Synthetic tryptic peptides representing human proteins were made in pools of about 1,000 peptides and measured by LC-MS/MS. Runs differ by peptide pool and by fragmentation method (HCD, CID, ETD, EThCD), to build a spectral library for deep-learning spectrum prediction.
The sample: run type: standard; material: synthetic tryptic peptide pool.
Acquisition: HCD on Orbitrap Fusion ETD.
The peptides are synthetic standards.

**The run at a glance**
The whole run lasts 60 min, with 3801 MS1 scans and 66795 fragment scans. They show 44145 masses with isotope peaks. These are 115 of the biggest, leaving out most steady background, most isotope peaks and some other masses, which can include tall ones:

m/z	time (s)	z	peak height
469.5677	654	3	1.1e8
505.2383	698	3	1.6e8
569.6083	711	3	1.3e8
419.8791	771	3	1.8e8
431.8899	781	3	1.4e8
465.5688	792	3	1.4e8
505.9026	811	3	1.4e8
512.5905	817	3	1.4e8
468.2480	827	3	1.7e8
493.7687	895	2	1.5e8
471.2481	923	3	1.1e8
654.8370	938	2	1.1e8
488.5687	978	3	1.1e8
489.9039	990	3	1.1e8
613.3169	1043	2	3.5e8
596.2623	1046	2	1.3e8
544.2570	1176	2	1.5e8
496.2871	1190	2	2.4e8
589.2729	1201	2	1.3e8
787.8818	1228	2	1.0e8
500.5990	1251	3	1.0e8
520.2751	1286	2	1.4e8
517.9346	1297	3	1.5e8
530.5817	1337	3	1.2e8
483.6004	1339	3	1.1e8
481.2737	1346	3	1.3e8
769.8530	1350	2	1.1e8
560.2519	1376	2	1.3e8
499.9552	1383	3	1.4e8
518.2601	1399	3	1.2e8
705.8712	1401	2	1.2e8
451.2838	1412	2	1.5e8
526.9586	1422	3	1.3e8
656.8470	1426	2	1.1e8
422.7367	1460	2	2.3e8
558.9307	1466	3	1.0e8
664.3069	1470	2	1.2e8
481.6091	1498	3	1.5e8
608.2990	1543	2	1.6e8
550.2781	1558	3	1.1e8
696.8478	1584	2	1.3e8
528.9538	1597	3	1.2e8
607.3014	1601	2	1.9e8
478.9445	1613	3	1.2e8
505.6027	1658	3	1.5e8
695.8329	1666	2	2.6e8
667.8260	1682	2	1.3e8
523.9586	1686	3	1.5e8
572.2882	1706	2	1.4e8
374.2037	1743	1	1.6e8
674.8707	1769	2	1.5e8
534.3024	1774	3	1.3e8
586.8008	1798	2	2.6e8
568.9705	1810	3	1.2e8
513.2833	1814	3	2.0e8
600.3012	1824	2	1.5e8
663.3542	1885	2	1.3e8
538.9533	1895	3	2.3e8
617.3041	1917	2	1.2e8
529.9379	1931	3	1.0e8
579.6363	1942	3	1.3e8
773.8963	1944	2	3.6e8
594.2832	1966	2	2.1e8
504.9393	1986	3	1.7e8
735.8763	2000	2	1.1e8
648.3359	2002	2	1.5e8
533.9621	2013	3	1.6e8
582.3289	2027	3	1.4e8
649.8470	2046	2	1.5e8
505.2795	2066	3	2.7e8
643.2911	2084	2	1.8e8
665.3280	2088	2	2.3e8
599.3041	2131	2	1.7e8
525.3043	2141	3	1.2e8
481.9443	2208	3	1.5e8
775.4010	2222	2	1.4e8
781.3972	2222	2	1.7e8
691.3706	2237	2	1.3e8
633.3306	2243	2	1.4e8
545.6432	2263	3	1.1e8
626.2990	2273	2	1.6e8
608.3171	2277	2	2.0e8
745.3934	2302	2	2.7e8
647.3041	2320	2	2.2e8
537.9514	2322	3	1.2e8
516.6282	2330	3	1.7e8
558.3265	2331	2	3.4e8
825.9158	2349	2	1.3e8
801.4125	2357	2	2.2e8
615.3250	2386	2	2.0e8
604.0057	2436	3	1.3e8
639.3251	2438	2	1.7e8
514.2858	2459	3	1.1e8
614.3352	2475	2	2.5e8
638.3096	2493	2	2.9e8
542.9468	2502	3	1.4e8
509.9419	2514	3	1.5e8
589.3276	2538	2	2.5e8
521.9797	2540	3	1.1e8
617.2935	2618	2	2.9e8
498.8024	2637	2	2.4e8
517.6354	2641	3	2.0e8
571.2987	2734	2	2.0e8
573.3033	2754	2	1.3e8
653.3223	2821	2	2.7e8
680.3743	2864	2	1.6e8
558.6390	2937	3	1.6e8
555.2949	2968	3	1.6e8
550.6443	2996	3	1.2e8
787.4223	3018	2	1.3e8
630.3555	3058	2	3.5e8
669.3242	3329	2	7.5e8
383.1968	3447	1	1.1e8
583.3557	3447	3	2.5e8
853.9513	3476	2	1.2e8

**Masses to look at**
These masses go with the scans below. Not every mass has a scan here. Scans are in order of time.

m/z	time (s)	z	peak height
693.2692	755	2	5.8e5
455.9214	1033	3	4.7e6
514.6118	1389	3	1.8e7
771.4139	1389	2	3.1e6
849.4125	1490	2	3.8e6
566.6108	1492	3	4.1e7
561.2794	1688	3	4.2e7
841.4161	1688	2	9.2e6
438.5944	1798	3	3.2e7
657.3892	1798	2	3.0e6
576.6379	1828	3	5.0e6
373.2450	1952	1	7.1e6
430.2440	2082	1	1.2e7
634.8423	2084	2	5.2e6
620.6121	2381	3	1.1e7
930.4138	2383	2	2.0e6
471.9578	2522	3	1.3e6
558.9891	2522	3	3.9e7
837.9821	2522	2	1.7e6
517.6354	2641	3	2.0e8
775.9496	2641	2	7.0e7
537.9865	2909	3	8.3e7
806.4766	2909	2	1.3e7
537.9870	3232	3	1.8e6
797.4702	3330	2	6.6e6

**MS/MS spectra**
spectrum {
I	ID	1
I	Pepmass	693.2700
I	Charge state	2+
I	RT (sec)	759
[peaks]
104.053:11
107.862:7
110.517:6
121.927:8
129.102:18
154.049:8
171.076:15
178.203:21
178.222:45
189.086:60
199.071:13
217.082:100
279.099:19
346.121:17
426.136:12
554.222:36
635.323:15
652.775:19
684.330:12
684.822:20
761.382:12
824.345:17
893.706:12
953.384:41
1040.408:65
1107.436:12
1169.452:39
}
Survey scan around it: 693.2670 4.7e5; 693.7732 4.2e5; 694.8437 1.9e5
Peptide: SEESENRQM[Oxidation]ME
Match confidence: almost certain
Fragment ions:
217.082  b2
1040.408  y8
189.086  a2
953.384  y7
1169.452  y9
554.222  b9^2
279.099  y2
346.121  b3
824.345  y6
199.071  b2-H2O
1107.436  b9
426.136  y3
104.053  imm. M

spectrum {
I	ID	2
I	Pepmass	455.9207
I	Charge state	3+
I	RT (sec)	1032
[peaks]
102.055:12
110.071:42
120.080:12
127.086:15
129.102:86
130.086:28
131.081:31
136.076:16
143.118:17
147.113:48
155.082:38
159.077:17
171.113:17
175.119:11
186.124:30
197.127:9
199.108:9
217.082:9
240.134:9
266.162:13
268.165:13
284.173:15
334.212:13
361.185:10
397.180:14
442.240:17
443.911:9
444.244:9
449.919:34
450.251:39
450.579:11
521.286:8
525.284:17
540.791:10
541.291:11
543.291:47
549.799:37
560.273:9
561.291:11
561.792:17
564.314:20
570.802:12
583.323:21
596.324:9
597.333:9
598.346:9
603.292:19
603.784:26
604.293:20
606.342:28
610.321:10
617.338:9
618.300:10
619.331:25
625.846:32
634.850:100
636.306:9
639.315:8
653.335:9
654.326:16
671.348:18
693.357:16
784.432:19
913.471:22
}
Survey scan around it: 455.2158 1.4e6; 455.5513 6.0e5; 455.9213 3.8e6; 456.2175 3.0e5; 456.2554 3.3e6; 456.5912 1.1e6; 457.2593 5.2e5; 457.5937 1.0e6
Peptide: PGLGKELQTGTHK
Match confidence: almost certain
Fragment ions:
634.850  y12^2
129.102  y1-H2O
147.113  y1
543.291  y5
110.071  imm. H
450.251  parent-NH3^3
155.082  b2
549.799  y10^2
449.919  parent-H2O^3
625.846  y12-H2O^2
131.081  int(TG-CO)
186.124  int(GK)
606.342  y11^2
130.086  y1-NH3
913.471  y8
564.314  b6-H2O
784.432  y7
671.348  y6
159.077  int(TG)
442.240  y4
171.113  int(GL)
143.118  int(GL-CO)
525.284  y5-H2O
654.326  y6-NH3
284.173  y2
127.086  a2
397.180  int(TGTH)
268.165  b3
266.162  y2-H2O
102.055  imm. E
450.579  parent-NH3^3 iso1
541.291  y10-NH3^2
610.321  b12^2
540.791  y10-H2O^2
653.335  y6-H2O
597.333  y11-H2O^2
521.286  y9^2

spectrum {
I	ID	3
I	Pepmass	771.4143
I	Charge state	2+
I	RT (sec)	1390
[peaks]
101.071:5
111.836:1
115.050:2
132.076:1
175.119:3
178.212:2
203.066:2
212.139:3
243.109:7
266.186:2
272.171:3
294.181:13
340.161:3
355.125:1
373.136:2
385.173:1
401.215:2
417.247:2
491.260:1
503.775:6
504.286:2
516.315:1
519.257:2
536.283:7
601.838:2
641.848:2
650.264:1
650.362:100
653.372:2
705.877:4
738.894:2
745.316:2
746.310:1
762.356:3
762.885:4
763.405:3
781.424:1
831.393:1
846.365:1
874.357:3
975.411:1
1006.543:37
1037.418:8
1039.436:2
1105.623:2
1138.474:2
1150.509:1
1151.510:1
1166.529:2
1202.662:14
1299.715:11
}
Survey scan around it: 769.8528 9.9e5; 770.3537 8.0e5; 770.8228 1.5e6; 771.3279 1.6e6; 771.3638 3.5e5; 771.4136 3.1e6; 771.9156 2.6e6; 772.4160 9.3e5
Peptide: GGQPPVPQQHVLER
Match confidence: almost certain
Fragment ions:
650.362  y11^2
1006.543  y8
1202.662  y10
294.181  int(PPV)
1299.715  y11
536.283  b6
243.109  b3
503.775  y8^2
101.071  imm. Q
705.877  y12-NH3^2
175.119  y1
340.161  b4
115.050  b2
641.848  y11-NH3^2
417.247  y3
653.372  y5
601.838  y10^2
519.257  b6-NH3
516.315  y4
781.424  y6

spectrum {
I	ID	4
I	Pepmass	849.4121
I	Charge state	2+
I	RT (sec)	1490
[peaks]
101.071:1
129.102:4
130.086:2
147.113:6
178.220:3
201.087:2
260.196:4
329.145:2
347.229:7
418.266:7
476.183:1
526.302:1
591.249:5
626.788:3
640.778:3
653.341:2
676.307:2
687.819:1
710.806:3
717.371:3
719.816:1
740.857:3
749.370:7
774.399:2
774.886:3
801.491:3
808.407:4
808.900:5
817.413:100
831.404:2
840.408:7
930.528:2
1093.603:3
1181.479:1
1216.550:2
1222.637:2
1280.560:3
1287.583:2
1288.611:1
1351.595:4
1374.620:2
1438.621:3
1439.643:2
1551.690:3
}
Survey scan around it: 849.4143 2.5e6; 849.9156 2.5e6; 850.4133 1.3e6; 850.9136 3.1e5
Peptide: AEQM[Oxidation]EYERQVASLK
Match confidence: almost certain
Fragment ions:
817.413  parent-CH4SO^2
840.408  parent-H2O^2
347.229  y3
749.370  y12^2
418.266  y4
147.113  y1
591.249  b9^2
260.196  y2
1351.595  b11
129.102  y1-H2O
1280.560  b10
640.778  b10^2
710.806  b12-H2O^2
717.371  y12-CH4SO^2
1551.690  b13
1438.621  b12
1093.603  y9
801.491  y7
740.857  y12-NH3^2
1287.583  b11-CH4SO
676.307  b11^2
130.086  y1-NH3
329.145  b3
1374.620  b12-CH4SO
1216.550  b10-CH4SO
1439.643  b12 iso1
930.528  y8
1222.637  y10
201.087  b2
1181.479  b9
476.183  b4
719.816  b12^2
101.071  imm. Q

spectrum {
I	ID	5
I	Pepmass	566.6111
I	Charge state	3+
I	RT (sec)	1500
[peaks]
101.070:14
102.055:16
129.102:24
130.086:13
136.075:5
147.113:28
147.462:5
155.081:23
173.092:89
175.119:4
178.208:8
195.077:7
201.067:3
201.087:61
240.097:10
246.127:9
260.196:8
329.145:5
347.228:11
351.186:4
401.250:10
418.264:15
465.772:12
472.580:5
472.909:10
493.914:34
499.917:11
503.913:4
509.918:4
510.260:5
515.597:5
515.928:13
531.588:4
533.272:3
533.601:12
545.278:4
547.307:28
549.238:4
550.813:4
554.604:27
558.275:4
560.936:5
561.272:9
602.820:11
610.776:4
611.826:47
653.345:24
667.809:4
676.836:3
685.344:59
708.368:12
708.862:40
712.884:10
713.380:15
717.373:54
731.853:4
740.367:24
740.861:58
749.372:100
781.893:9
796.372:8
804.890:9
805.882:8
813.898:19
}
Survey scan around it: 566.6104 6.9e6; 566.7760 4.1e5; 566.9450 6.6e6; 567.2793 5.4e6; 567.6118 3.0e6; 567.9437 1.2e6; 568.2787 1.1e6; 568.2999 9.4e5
Same neutral mass as scan 4, at another charge and at about the same time. Recurring here: that scan's b2, b3, y1, y2, y3, y4 and y12^2.
Peptide: AEQM[Oxidation]EYERQVASLK
Match confidence: almost certain
Fragment ions:
749.372  y12^2
173.092  a2
201.087  b2
685.344  y11^2
740.861  y12-NH3^2
717.373  y12-CH4SO^2
611.826  y10^2
147.113  y1
547.307  y9^2
129.102  y1-H2O
653.345  y11-CH4SO^2
740.367  y12-H2O^2
813.898  y13^2
102.055  imm. E
418.264  y4
101.070  imm. Q
130.086  y1-NH3
465.772  y8^2
499.917  y12^3
602.820  y10-H2O^2
347.228  y3
401.250  y7^2
561.272  parent-NH3^3 iso1
781.893  y13-CH4SO^2
804.890  y13-H2O^2
260.196  y2
136.075  imm. Y
329.145  b3
560.936  parent-NH3^3
545.278  parent-CH4SO^3
676.836  y11-NH3^2

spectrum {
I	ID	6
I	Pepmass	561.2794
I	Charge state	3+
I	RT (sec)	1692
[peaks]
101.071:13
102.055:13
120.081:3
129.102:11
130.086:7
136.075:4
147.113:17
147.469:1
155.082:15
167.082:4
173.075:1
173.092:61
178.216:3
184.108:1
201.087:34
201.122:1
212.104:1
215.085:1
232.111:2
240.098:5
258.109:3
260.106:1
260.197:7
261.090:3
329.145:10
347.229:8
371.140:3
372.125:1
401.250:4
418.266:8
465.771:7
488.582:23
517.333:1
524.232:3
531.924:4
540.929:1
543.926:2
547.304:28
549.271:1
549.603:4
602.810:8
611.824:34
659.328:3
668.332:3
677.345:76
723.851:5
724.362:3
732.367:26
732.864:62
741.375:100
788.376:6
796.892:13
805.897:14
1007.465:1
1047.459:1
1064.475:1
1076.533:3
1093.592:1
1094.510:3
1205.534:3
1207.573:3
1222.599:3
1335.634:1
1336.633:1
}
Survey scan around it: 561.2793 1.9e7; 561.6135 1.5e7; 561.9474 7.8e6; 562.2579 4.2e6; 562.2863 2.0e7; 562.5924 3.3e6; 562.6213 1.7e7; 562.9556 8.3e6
Relative to scan 4, this peptide measures about 15.99 Da lighter. The peaks in common include that scan's b2, b3, y1, y2, y3, y4 and y9. Shifted by that mass, divided by the ion's charge: scan 4's y12^2 to 741.375.
Peptide: AEQMEYERQVASLK
Match confidence: almost certain
Fragment ions:
741.375  y12^2
677.345  y11^2
732.864  y12-NH3^2
173.092  a2
201.087  b2
611.824  y10^2
547.304  y9^2
732.367  y12-H2O^2
147.113  y1
805.897  y13^2
101.071  imm. Q
102.055  imm. E
796.892  y13-H2O^2
129.102  y1-H2O
329.145  b3
418.266  y4
347.229  y3
130.086  y1-NH3
465.771  y8^2
260.197  y2
240.098  int(EQ-H2O)
401.250  y7^2
136.075  imm. Y
258.109  int(EQ)
261.090  int(ME)
232.111  int(QM-CO)
260.106  int(QM)
1093.592  y9
201.122  y4-NH3^2
517.333  y5

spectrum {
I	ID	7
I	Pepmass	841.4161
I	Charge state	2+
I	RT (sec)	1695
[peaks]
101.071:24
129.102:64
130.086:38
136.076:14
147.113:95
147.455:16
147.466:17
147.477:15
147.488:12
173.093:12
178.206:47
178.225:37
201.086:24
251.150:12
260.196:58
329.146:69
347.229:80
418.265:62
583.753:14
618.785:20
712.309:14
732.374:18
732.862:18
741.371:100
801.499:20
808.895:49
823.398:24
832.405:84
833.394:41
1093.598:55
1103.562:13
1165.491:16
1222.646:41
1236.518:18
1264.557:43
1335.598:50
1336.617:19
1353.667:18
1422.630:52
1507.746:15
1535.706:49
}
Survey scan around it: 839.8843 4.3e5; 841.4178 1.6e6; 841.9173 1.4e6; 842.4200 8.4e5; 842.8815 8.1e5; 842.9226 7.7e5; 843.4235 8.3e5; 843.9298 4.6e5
The same neutral mass as scan 6, at another charge and at about the same time. Shared peaks include that scan's b2, b3, y1, y2, y3, y4, y9 and y12^2.
Peptide: AEQMEYERQVASLK
Match confidence: almost certain
Fragment ions:
741.371  y12^2
147.113  y1
832.405  parent-H2O^2
347.229  y3
329.146  b3
129.102  y1-H2O
418.265  y4
260.196  y2
1093.598  y9
1422.630  b12
1335.598  b11
1535.706  b13
1264.557  b10
1222.646  y10
130.086  y1-NH3
201.086  b2
101.071  imm. Q
801.499  y7
1336.617  b11 iso1
732.374  y12-H2O^2
732.862  y12-NH3^2
1353.667  y11
1165.491  b9
136.076  imm. Y
173.093  a2

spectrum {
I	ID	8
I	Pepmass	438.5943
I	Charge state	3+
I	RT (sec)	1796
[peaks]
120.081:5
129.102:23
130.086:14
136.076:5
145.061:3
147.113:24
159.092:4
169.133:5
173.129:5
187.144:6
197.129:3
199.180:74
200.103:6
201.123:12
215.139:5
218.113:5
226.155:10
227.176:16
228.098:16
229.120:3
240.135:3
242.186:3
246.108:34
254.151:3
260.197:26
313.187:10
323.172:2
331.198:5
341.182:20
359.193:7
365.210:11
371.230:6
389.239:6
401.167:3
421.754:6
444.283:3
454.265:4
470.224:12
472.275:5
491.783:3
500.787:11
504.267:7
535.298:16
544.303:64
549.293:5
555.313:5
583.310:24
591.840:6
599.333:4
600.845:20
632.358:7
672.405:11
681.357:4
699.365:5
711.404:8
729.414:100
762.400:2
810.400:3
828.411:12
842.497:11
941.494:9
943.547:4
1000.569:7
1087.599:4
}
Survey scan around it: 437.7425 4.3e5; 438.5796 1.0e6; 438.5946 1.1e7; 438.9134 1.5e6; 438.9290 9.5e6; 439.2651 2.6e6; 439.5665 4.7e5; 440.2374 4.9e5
Peptide: LLSGTLPKDELK
Match confidence: almost certain
Fragment ions:
729.414  y6
199.180  a2
544.303  y10^2
246.108  int(SGT)
260.197  y2
147.113  y1
583.310  int(PKDEL)
129.102  y1-H2O
600.845  y11^2
341.182  int(PKD)
227.176  b2
228.098  int(SGT-H2O)
535.298  y10-H2O^2
130.086  y1-NH3
201.123  int(LS)
470.224  int(PKDE)
500.787  y9^2
842.497  y7
365.210  y6^2
226.155  int(PK)
711.404  y6-H2O
359.193  int(LSGT)
1000.569  y9
504.267  y4
632.358  y5
187.144  int(TL-CO)
389.239  y3
421.754  y7^2
591.840  y11-H2O^2
371.230  b4
173.129  int(LS-CO)
472.275  b5
215.139  int(TL)
454.265  b5-H2O
943.547  y8
1087.599  y10
145.061  int(SG)
197.129  int(TL-H2O)
491.783  y9-H2O^2
242.186  y2-H2O
444.283  a5

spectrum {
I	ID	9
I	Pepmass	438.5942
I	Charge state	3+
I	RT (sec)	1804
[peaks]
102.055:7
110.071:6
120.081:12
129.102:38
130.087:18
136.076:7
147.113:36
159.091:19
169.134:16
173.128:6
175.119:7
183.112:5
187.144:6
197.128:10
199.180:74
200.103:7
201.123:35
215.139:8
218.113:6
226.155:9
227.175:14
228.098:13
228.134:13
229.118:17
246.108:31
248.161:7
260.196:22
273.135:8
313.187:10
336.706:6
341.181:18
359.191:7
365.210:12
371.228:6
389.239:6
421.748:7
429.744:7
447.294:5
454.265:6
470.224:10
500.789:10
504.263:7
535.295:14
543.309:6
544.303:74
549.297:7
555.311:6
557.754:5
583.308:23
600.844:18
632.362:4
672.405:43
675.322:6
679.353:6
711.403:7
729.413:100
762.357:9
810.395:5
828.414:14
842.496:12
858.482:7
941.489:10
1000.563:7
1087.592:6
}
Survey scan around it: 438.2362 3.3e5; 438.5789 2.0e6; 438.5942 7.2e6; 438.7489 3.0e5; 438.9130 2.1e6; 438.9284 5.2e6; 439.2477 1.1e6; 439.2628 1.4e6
The same precursor as scan 8 and at about the same time. Recurring here: that scan's y6^2, y7, y7^2, y9, y9^2, y10, y10^2 and y11^2.
Peptide: LLSGTLPKDELK
Match confidence: almost certain
Fragment ions:
729.413  y6
199.180  a2
544.303  y10^2
129.102  y1-H2O
147.113  y1
201.123  int(LS)
246.108  int(SGT)
583.308  int(PKDEL)
260.196  y2
341.181  int(PKD)
600.844  y11^2
130.087  y1-NH3
227.175  b2
535.295  y10-H2O^2
228.098  int(SGT-H2O)
365.210  y6^2
842.496  y7
500.789  y9^2
197.128  int(TL-H2O)
470.224  int(PKDE)
226.155  int(PK)
215.139  int(TL)
711.403  y6-H2O
359.191  int(LSGT)
421.748  y7^2
1000.563  y9
504.263  y4
102.055  imm. E
454.265  b5-H2O
173.128  int(LS-CO)
371.228  b4
389.239  y3
1087.592  y10
187.144  int(TL-CO)
183.112  int(LS-H2O)
632.362  y5

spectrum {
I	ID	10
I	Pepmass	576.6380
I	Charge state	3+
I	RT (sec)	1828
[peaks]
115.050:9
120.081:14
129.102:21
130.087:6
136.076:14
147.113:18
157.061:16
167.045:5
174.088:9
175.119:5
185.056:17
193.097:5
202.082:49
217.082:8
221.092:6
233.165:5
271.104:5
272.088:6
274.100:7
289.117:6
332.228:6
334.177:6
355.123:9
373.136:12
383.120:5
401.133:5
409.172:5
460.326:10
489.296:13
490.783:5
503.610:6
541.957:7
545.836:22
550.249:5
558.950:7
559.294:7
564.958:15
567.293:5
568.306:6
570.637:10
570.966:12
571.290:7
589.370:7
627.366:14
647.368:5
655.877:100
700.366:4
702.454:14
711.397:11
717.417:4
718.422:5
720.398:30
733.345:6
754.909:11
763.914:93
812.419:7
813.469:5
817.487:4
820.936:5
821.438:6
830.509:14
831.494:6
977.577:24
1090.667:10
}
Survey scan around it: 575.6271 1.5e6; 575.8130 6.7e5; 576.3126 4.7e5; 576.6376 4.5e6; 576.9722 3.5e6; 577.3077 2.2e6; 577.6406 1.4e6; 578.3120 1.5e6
Peptide: SNSEGYLFQLEKGKK
Match confidence: almost certain
Fragment ions:
655.877  y11^2
763.914  y13^2
202.082  b2
720.398  y12^2
977.577  y8
545.836  y9^2
129.102  y1-H2O
147.113  y1
185.056  b2-NH3
136.076  imm. Y
627.366  y10^2
120.081  imm. F
702.454  y6
830.509  y7
489.296  y8^2
570.966  parent-NH3^3
711.397  y12-H2O^2
754.909  y13-H2O^2
570.637  parent-H2O^3
1090.667  y9
460.326  y4
174.088  a2
217.082  int(SE)
589.370  y5
812.419  y14-NH3^2
274.100  int(SEG)
332.228  y3
130.087  y1-NH3
334.177  int(GYL)
289.117  b3
821.438  y14^2 iso1
221.092  int(GY)
272.088  b3-NH3
647.368  y11-NH3^2
401.133  b4-NH3
820.936  y14^2
271.104  b3-H2O
193.097  int(GY-CO)

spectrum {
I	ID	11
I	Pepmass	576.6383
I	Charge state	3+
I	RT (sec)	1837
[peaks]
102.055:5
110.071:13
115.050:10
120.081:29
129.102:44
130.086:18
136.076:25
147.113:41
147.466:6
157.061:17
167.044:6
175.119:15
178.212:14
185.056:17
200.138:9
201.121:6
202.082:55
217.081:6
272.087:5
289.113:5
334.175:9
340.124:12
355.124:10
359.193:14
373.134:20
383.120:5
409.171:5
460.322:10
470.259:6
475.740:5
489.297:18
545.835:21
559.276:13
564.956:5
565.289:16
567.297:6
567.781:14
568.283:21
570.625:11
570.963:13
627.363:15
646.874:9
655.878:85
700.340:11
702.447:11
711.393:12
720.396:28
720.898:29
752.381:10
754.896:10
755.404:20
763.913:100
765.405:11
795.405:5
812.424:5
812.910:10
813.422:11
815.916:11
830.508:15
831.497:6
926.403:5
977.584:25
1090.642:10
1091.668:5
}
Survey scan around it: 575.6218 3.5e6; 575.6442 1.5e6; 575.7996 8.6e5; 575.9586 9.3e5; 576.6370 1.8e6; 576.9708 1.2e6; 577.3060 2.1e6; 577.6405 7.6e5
Same precursor as scan 10 and at about the same time. Recurring here: that scan's y8, y8^2, y9, y9^2, y10^2, y11^2, y12^2 and y13^2.
Peptide: SNSEGYLFQLEKGKK
Match confidence: almost certain
Fragment ions:
763.913  y13^2
655.878  y11^2
202.082  b2
129.102  y1-H2O
147.113  y1
120.081  imm. F
720.898  y12^2 iso1
720.396  y12^2
977.584  y8
136.076  imm. Y
545.835  y9^2
755.404  y13-NH3^2
130.086  y1-NH3
489.297  y8^2
185.056  b2-NH3
830.508  y7
627.363  y10^2
570.963  parent-NH3^3
711.393  y12-H2O^2
702.447  y6
570.625  parent-H2O^3
460.322  y4
1090.642  y9
754.896  y13-H2O^2
646.874  y11-H2O^2
334.175  int(GYL)
217.081  int(SE)
812.424  y14-NH3^2
289.113  b3
102.055  imm. E
272.087  b3-NH3

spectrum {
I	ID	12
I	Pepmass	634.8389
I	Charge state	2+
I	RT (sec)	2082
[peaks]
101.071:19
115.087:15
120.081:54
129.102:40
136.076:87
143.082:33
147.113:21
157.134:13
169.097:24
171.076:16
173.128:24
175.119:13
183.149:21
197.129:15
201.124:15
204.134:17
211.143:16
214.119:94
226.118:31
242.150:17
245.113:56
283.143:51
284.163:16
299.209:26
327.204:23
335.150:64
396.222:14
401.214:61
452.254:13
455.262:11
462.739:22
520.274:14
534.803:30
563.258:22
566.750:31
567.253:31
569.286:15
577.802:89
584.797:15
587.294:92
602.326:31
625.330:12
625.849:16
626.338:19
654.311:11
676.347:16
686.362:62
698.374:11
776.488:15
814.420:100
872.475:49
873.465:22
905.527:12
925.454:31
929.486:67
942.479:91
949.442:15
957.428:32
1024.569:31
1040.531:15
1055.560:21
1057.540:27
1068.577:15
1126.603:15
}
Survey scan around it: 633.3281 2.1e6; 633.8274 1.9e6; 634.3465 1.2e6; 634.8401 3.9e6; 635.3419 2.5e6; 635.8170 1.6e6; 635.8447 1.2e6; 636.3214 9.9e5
Peptide: AAALQQVWRPE
Match confidence: almost certain
Fragment ions:
814.420  y6
214.119  b3
587.294  y4
942.479  y7
686.362  y5
401.214  y3
245.113  y2
143.082  b2
1024.569  b9
925.454  y7-NH3
299.209  a4
327.204  b4
462.739  y7-H2O^2
1055.560  y8
101.071  imm. Q
242.150  int(LQ)
569.286  y4-H2O
115.087  a2
1126.603  y9
455.262  b5

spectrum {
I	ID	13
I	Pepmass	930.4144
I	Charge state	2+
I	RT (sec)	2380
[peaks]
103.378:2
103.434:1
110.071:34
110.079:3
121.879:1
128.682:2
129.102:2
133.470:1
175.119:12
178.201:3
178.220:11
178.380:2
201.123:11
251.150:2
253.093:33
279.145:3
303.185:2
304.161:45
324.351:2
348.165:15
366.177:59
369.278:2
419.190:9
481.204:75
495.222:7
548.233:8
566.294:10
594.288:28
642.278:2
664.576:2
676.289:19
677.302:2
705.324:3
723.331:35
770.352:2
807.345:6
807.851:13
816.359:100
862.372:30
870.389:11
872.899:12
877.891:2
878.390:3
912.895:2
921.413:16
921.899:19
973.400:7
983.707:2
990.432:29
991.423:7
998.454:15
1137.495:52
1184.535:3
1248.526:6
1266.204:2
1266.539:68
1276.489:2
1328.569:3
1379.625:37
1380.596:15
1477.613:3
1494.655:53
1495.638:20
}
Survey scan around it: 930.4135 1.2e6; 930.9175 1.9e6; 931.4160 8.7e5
Peptide: DIHDIEFQWQEDER
Match confidence: almost certain
Fragment ions:
816.359  y12^2
481.204  b4
1266.539  y9
366.177  b3
1494.655  y11
1137.495  y8
304.161  y2
1379.625  y10
723.331  b6
110.071  imm. H
253.093  int(HD)
862.372  y6
990.432  y7
594.288  b5
1495.638  y11 iso1
676.289  y5
921.899  parent-NH3^2
921.413  parent-H2O^2
998.454  b8
348.165  b3-H2O
807.851  y12-NH3^2
175.119  y1
872.899  y13^2
201.123  a2
566.294  a5
419.190  y3
548.233  y4
495.222  int(HDIE)
991.423  y7 iso1
973.400  y7-NH3
1248.526  y9-H2O
807.345  y12-H2O^2
1184.535  b9
1477.613  y11-NH3
705.324  b6-H2O
251.150  int(IH)
677.302  y5 iso1

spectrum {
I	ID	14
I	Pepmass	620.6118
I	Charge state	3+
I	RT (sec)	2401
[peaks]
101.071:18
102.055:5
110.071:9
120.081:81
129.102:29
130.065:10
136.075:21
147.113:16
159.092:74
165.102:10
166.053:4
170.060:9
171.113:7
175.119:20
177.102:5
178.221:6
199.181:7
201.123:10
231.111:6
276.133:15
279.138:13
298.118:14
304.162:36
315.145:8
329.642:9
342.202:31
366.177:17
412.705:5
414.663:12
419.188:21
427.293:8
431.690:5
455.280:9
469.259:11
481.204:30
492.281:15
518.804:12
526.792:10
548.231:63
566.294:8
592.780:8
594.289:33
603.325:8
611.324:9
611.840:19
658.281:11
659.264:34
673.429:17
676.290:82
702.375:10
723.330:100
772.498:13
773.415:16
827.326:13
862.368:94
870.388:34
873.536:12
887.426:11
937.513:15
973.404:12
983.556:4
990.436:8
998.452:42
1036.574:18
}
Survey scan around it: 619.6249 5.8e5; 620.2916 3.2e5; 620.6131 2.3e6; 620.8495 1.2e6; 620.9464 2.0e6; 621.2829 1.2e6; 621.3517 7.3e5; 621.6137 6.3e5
Same neutral mass as scan 13, at another charge and at about the same time. Recurring here: scan 13's b8, y1, y2, y3, y4, y5, y6 and y7.
Peptide: DIHDIEFQWQEDER
Match confidence: almost certain
Fragment ions:
723.330  b6
862.368  y6
676.290  y5
120.081  imm. F
159.092  imm. W
548.231  y4
998.452  b8
304.162  y2
659.264  y5-NH3
594.289  b5
481.204  b4
419.188  y3
175.119  y1
101.071  imm. Q
366.177  b3
276.133  int(FQ)
973.404  y7-NH3
658.281  y5-H2O
201.123  a2
329.642  y5-H2O^2
110.071  imm. H
315.145  int(QW)
566.294  a5
990.436  y7
431.690  y6^2
102.055  imm. E

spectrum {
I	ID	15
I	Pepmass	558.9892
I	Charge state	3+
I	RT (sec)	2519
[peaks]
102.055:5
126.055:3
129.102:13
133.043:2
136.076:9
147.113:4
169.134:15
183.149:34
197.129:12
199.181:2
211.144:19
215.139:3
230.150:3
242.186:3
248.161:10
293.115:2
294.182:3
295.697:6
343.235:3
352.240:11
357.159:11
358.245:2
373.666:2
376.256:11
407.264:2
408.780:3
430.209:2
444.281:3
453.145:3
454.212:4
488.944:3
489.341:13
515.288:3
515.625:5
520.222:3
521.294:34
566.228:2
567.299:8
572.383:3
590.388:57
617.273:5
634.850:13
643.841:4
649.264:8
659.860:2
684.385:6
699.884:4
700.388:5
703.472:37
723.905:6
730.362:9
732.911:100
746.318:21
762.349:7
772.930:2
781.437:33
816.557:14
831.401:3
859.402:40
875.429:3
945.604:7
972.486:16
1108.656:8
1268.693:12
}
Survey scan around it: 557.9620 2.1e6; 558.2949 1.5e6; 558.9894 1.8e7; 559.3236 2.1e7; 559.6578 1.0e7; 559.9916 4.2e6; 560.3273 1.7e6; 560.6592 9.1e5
Peptide: LPPVC[Carbamidomethyl]YEIITLKTK
Match confidence: almost certain
Fragment ions:
732.911  y12^2
590.388  y5
859.402  b7
703.472  y6
521.294  y13^3
183.149  a2
781.437  y13^2
746.318  int(PPVC[Carbamidomethyl]YE)
211.144  b2
972.486  b8
169.134  int(PV-CO)
816.557  y7
489.341  y4
634.850  y10^2
129.102  y1-H2O
1268.693  y10
197.129  int(PV)
376.256  y3
352.240  y6^2
357.159  int(PVC[Carbamidomethyl])
248.161  y2
136.076  imm. Y
730.362  b6
567.299  b5
649.264  int(PVC[Carbamidomethyl]YE)
1108.656  y9
762.349  int(PVC[Carbamidomethyl]YEI)
945.604  y8
723.905  y12-H2O^2
295.697  y5^2
684.385  y11^2
617.273  int(PPVC[Carbamidomethyl]Y)
102.055  imm. E
454.212  int(PPVC[Carbamidomethyl])
147.113  y1
343.235  y6-H2O^2
488.944  y12^3
453.145  int(C[Carbamidomethyl]YE)
520.222  int(PVC[Carbamidomethyl]Y)
215.139  int(IT)
242.186  int(LK)
408.780  y7^2
294.182  int(PPV)
831.401  a7
444.281  int(TLKT)
230.150  y2-H2O
407.264  b4
566.228  int(C[Carbamidomethyl]YEI)
293.115  int(YE)
772.930  y13-NH3^2
133.043  imm. C(cam)
358.245  y3-H2O

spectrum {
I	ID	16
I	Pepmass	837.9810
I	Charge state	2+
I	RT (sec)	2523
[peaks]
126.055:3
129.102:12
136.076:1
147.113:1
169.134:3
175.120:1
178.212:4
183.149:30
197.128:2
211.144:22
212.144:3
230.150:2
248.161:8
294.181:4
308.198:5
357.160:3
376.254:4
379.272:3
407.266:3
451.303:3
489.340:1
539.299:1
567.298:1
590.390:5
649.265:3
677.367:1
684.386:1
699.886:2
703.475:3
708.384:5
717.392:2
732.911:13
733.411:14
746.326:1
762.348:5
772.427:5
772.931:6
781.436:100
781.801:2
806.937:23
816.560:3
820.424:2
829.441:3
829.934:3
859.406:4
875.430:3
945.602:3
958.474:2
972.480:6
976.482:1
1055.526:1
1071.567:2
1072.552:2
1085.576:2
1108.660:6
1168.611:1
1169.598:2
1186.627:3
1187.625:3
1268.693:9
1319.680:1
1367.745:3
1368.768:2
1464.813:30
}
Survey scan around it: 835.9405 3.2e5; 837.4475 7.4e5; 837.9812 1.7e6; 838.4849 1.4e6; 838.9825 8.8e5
The same neutral mass as scan 15, at another charge and at about the same time. The peaks in common include that scan's y6, y7, y8, y9, y10, y11^2, y12^2 and y13^2.
Peptide: LPPVC[Carbamidomethyl]YEIITLKTK
Match confidence: almost certain
Fragment ions:
781.436  y13^2
183.149  a2
1464.813  y12
211.144  b2
733.411  y12^2 iso1
732.911  y12^2
129.102  y1-H2O
1268.693  y10
248.161  y2
772.931  y13-NH3^2
972.480  b8
1108.660  y9
590.390  y5
772.427  y13-H2O^2
762.348  int(PVC[Carbamidomethyl]YEI)
308.198  b3
376.254  y3
294.181  int(PPV)
859.406  b7
169.134  int(PV-CO)
407.266  b4
703.475  y6
649.265  int(PVC[Carbamidomethyl]YE)
945.602  y8
379.272  a4
816.560  y7
357.160  int(PVC[Carbamidomethyl])
1367.745  y11
1187.625  b10 iso1
1186.627  b10
212.144  b2 iso1
197.128  int(PV)
230.150  y2-H2O
1085.576  b9
1368.768  y11 iso1
746.326  int(PPVC[Carbamidomethyl]YE)
147.113  y1
1168.611  b10-H2O
684.386  y11^2
567.298  b5
489.340  y4
539.299  a5
136.076  imm. Y

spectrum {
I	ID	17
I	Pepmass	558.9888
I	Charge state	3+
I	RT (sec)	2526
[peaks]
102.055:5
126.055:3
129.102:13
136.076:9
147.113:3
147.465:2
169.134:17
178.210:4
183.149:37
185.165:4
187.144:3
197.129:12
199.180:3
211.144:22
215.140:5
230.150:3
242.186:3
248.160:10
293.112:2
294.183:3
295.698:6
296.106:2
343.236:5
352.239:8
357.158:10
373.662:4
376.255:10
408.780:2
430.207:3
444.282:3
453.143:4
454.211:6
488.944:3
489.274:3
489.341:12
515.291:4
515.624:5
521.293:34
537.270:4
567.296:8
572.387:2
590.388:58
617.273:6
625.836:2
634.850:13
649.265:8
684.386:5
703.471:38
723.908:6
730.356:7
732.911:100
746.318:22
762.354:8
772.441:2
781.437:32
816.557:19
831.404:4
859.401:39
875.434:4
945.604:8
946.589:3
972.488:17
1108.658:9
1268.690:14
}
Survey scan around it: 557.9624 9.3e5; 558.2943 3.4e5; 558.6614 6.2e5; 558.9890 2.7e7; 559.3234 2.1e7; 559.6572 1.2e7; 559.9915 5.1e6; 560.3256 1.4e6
Same precursor as scan 15 and at about the same time. The peaks in common include that scan's y9, y10, y10^2, y11^2, y12^2, y12^3, y13^2 and y13^3.
Peptide: LPPVC[Carbamidomethyl]YEIITLKTK
Match confidence: almost certain
Fragment ions:
732.911  y12^2
590.388  y5
859.401  b7
703.471  y6
183.149  a2
521.293  y13^3
781.437  y13^2
211.144  b2
746.318  int(PPVC[Carbamidomethyl]YE)
816.557  y7
972.488  b8
169.134  int(PV-CO)
1268.690  y10
129.102  y1-H2O
634.850  y10^2
489.341  y4
197.129  int(PV)
357.158  int(PVC[Carbamidomethyl])
248.160  y2
376.255  y3
136.076  imm. Y
1108.658  y9
945.604  y8
762.354  int(PVC[Carbamidomethyl]YEI)
352.239  y6^2
649.265  int(PVC[Carbamidomethyl]YE)
567.296  b5
730.356  b6
723.908  y12-H2O^2
454.211  int(PPVC[Carbamidomethyl])
617.273  int(PPVC[Carbamidomethyl]Y)
295.698  y5^2
102.055  imm. E
684.386  y11^2
215.140  int(IT)
343.236  y6-H2O^2
453.143  int(C[Carbamidomethyl]YE)
831.404  a7
444.282  int(TLKT)
147.113  y1
489.274  y12^3 iso1
488.944  y12^3
242.186  int(LK)
187.144  int(IT-CO)
230.150  y2-H2O
294.183  int(PPV)
408.780  y7^2
293.112  int(YE)

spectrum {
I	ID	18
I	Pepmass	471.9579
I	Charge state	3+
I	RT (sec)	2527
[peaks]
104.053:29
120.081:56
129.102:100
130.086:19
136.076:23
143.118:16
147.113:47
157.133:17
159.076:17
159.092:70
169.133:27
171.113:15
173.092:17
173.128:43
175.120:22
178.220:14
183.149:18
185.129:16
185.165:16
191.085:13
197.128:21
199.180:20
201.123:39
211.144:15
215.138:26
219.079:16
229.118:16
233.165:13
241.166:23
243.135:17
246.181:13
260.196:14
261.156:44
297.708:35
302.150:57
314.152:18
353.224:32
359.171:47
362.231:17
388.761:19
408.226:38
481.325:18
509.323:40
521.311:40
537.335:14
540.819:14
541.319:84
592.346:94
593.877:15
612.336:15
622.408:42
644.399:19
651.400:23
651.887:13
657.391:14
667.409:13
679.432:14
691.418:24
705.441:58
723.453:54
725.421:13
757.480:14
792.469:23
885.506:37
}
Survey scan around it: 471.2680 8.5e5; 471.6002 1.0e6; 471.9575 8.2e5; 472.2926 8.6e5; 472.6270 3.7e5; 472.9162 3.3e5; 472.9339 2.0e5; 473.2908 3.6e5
Peptide: PVRGVLTVALFNK
Match confidence: almost certain
Fragment ions:
129.102  y1-H2O
592.346  y5
705.441  b7-H2O
120.081  imm. F
723.453  b7
147.113  y1
261.156  y2
622.408  b6
509.323  b5
521.311  y4
408.226  y3
169.133  a2
691.418  y6
792.469  y7
197.128  b2
130.086  y1-NH3
481.325  a5
362.231  b7^2

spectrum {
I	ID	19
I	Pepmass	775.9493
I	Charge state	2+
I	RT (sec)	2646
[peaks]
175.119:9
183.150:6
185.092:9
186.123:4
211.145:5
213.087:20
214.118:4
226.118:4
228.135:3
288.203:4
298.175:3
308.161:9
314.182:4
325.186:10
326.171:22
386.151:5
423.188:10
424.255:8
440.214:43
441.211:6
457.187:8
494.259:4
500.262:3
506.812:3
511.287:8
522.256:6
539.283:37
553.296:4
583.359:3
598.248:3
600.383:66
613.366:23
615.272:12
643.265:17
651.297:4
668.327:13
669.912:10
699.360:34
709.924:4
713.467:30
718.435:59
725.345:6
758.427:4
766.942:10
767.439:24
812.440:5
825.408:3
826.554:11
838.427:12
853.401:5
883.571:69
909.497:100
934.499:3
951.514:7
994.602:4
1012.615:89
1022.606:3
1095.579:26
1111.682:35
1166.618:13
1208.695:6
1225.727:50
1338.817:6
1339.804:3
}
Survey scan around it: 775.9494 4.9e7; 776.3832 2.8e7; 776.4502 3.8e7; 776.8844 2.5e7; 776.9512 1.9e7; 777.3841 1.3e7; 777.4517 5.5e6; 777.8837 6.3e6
Peptide: DPINVEGLLPSKIR
Match confidence: almost certain
Fragment ions:
1012.615  y9
883.571  y8
600.383  y5
718.435  y13^2
1225.727  y11
440.214  b4
539.283  b5
1111.682  y10
713.467  y6
767.439  parent-NH3^2
613.366  y11^2
326.171  b3
213.087  b2
668.327  b6
838.427  b8
826.554  y7
423.188  b4-NH3
325.186  int(PIN)
766.942  parent-H2O^2
669.912  y12^2
185.092  a2
175.119  y1
308.161  b3-H2O
511.287  a5
424.255  int(PINV)
951.514  b9
441.211  b4 iso1
725.345  b7
1208.695  y11-NH3
522.256  b5-NH3
183.150  int(PI-CO)
1338.817  y12
211.145  int(PI)
186.123  int(NV-CO)
709.924  y13-NH3^2
288.203  y2
651.297  b6-NH3
214.118  int(NV)
994.602  y9-H2O
553.296  int(PINVE)
1339.804  y12 iso1
506.812  y9^2
583.359  y5-NH3
228.135  int(IN)
298.175  a3
Likely interfering peptide: GPAC[Carbamidomethyl]AWPLPGPC[Carbamidomethyl]LR/2 at m/z 776.38, with b3 226.118, b4 386.151, b5 457.187, b6 643.265, y6 699.360, y7 812.440, b8 853.401, y8 909.497, y9 1095.579, y10 1166.618

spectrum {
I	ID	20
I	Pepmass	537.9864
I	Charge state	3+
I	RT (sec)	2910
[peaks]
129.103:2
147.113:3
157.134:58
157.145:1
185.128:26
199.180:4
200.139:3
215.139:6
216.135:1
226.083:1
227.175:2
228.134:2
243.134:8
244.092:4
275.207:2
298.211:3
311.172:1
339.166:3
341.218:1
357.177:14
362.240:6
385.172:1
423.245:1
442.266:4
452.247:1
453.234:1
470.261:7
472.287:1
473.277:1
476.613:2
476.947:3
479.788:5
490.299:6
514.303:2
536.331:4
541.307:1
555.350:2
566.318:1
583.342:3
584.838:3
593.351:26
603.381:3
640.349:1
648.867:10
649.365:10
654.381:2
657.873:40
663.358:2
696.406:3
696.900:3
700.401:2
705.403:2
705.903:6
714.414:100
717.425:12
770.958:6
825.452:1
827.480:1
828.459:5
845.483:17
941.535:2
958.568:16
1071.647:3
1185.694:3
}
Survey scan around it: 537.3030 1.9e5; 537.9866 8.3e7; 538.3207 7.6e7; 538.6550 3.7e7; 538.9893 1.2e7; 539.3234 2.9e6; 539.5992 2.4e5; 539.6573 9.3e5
Peptide: ALLENLLQNIQSKK
Match confidence: almost certain
Fragment ions:
714.414  y12^2
157.134  a2
657.873  y11^2
593.351  y10^2
185.128  b2
845.483  y7
958.568  y8
357.177  int(LEN)
717.425  y6
649.365  y11-NH3^2
648.867  y11-H2O^2
243.134  int(LE)
470.261  int(LLEN)
362.240  y3
770.958  y13^2
215.139  int(LE-CO)
490.299  y4
705.903  y12-NH3^2
828.459  y7-NH3
479.788  y8^2
536.331  y9^2
199.180  int(LL-CO)
244.092  int(EN)
1185.694  y10
200.139  int(NL-CO)
1071.647  y9
603.381  y5
476.947  y12^3 iso1
339.166  int(LEN-H2O)
147.113  y1
584.838  y10-NH3^2
298.211  b3
228.134  int(NL)
476.613  y12^3
129.103  y1-H2O
227.175  int(LL)
275.207  y2
705.403  y12-H2O^2
941.535  y8-NH3
700.401  y6-NH3
514.303  y13^3
654.381  b6
827.480  y7-H2O
341.218  int(NLL)
216.135  int(SK)
226.083  int(EN-H2O)
472.287  y4-H2O
423.245  y7^2

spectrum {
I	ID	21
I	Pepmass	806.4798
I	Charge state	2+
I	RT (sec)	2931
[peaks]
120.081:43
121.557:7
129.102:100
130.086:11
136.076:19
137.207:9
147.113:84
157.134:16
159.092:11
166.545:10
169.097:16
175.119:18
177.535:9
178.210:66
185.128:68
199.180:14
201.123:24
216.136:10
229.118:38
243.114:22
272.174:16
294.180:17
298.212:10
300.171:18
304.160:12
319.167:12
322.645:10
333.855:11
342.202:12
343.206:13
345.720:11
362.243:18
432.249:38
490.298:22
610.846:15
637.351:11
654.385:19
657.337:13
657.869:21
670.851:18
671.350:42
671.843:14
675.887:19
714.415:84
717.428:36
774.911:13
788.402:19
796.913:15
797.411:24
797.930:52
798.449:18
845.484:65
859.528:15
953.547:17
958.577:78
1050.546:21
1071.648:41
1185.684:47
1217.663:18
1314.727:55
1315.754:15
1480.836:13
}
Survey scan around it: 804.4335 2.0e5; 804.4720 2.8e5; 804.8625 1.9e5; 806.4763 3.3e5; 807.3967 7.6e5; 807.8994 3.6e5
The same neutral mass as scan 20, at another charge and at about the same time. Recurring here: scan 20's y4, y6, y7, y8, y9, y10, y11^2 and y12^2.
Peptide: ALLENLLQNIQSKK
Match confidence: almost certain
Fragment ions:
129.102  y1-H2O
714.415  y12^2
147.113  y1
958.577  y8
185.128  b2
845.484  y7
1314.727  y11
1185.684  y10
1071.648  y9
717.428  y6
490.298  y4
657.869  y11^2
654.385  b6
362.243  y3
157.134  a2
637.351  b6-NH3
130.086  y1-NH3
216.136  int(SK)
298.212  b3

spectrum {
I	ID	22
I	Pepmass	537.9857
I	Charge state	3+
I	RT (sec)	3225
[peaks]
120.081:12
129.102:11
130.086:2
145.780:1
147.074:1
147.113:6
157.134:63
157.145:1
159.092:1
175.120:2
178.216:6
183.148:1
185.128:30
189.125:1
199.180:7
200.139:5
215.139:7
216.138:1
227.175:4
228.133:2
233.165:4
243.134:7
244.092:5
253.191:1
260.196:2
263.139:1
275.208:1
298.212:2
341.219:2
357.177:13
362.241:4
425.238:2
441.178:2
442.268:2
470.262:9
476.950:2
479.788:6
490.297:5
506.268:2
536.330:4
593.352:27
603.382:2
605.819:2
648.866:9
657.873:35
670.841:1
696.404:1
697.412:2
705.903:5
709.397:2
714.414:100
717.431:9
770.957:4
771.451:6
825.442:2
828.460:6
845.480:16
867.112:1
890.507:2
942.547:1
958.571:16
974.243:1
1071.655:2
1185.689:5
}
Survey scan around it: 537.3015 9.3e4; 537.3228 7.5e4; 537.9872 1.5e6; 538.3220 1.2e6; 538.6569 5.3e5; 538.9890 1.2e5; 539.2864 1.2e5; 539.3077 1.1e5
Same precursor as scan 20, but 5 min later. The peaks in common include that scan's y8^2, y9, y9^2, y10, y10^2, y11^2, y12^2 and y13^2.
Peptide: ALLENLLQNIQSKK
Match confidence: almost certain
Fragment ions:
714.414  y12^2
157.134  a2
657.873  y11^2
185.128  b2
593.352  y10^2
845.480  y7
958.571  y8
357.177  int(LEN)
129.102  y1-H2O
717.431  y6
648.866  y11-H2O^2
470.262  int(LLEN)
215.139  int(LE-CO)
199.180  int(LL-CO)
243.134  int(LE)
147.113  y1
771.451  y13^2 iso1
828.460  y7-NH3
479.788  y8^2
490.297  y4
200.139  int(NL-CO)
1185.689  y10
244.092  int(EN)
705.903  y12-NH3^2
362.241  y3
536.330  y9^2
227.175  int(LL)
770.957  y13^2
298.212  b3
1071.655  y9
341.219  int(NLL)
130.086  y1-NH3
228.133  int(NL)
603.382  y5
275.208  y2
216.138  int(SK)

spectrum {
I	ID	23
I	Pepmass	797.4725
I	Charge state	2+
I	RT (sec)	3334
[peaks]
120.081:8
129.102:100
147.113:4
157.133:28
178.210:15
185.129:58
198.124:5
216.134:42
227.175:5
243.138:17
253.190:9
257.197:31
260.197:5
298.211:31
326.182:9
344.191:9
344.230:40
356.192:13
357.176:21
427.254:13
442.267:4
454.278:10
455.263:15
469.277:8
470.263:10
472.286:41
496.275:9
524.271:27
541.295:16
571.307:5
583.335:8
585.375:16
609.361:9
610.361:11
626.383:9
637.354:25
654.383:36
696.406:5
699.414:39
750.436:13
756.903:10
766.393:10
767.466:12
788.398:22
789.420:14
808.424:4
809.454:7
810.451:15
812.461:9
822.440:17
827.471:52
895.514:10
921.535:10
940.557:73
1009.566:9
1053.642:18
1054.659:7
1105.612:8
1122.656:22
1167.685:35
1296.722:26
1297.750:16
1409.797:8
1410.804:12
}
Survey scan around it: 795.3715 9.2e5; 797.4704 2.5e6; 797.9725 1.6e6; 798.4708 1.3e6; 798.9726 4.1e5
Compared with scan 22, the neutral mass is about 18.00 Da lighter. Shared peaks include scan 22's b2, b3 and y1. Shifted by that mass: that scan's y3 to 344.230, y4 to 472.286, y5 to 585.375, y6 to 699.414, y7 to 827.471.
Peptide: ALLENLLQNIQS[Dehydrated]KK
Match confidence: more likely than not
Fragment ions:
129.102  y1-H2O
940.557  y8
185.129  b2
827.471  y7
472.286  y4
344.230  y3
699.414  y6
654.383  b6
1167.685  y10
257.197  y2-H2O
298.211  b3
157.133  a2
524.271  b5-NH3
1296.722  y11
637.354  b6-NH3
1122.656  b10
357.176  int(LEN)
1053.642  y9
243.138  int(LE)
585.375  y5
541.295  b5
810.451  y7-NH3
455.263  y4-NH3
750.436  b7-NH3
427.254  b4
356.192  int(LQN)
1410.804  y12 iso1
767.466  b7
470.263  int(LLEN)
454.278  y4-H2O
895.514  b8
326.182  int(QS[Dehydrated]K)
1009.566  b9
626.383  a6
469.277  int(NLLQ)
1409.797  y12
1105.612  b10-NH3
809.454  y7-H2O
1054.659  y9 iso1
696.406  y12-H2O^2
198.124  int(S[Dehydrated]K)
227.175  int(LL)
147.113  y1

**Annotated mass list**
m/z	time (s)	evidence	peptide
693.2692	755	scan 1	SEESENRQM[Oxidation]ME
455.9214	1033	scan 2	PGLGKELQTGTHK
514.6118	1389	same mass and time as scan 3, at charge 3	GGQPPVPQQHVLER
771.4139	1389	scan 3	GGQPPVPQQHVLER
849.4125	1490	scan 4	AEQM[Oxidation]EYERQVASLK
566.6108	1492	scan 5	AEQM[Oxidation]EYERQVASLK
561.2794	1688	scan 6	AEQMEYERQVASLK
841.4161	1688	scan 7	AEQMEYERQVASLK
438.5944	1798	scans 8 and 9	LLSGTLPKDELK
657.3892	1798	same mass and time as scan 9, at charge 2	LLSGTLPKDELK
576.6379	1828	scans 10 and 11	SNSEGYLFQLEKGKK
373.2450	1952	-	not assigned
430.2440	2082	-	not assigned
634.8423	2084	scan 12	AAALQQVWRPE
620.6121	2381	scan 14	DIHDIEFQWQEDER
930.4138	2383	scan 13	DIHDIEFQWQEDER
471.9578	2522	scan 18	PVRGVLTVALFNK
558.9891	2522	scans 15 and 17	LPPVC[Carbamidomethyl]YEIITLKTK
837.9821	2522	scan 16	LPPVC[Carbamidomethyl]YEIITLKTK
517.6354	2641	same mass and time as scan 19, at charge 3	DPINVEGLLPSKIR
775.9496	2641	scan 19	DPINVEGLLPSKIR
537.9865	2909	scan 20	ALLENLLQNIQSKK
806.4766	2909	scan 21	ALLENLLQNIQSKK
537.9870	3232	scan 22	ALLENLLQNIQSKK
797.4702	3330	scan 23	ALLENLLQNIQS[Dehydrated]KK (uncertain)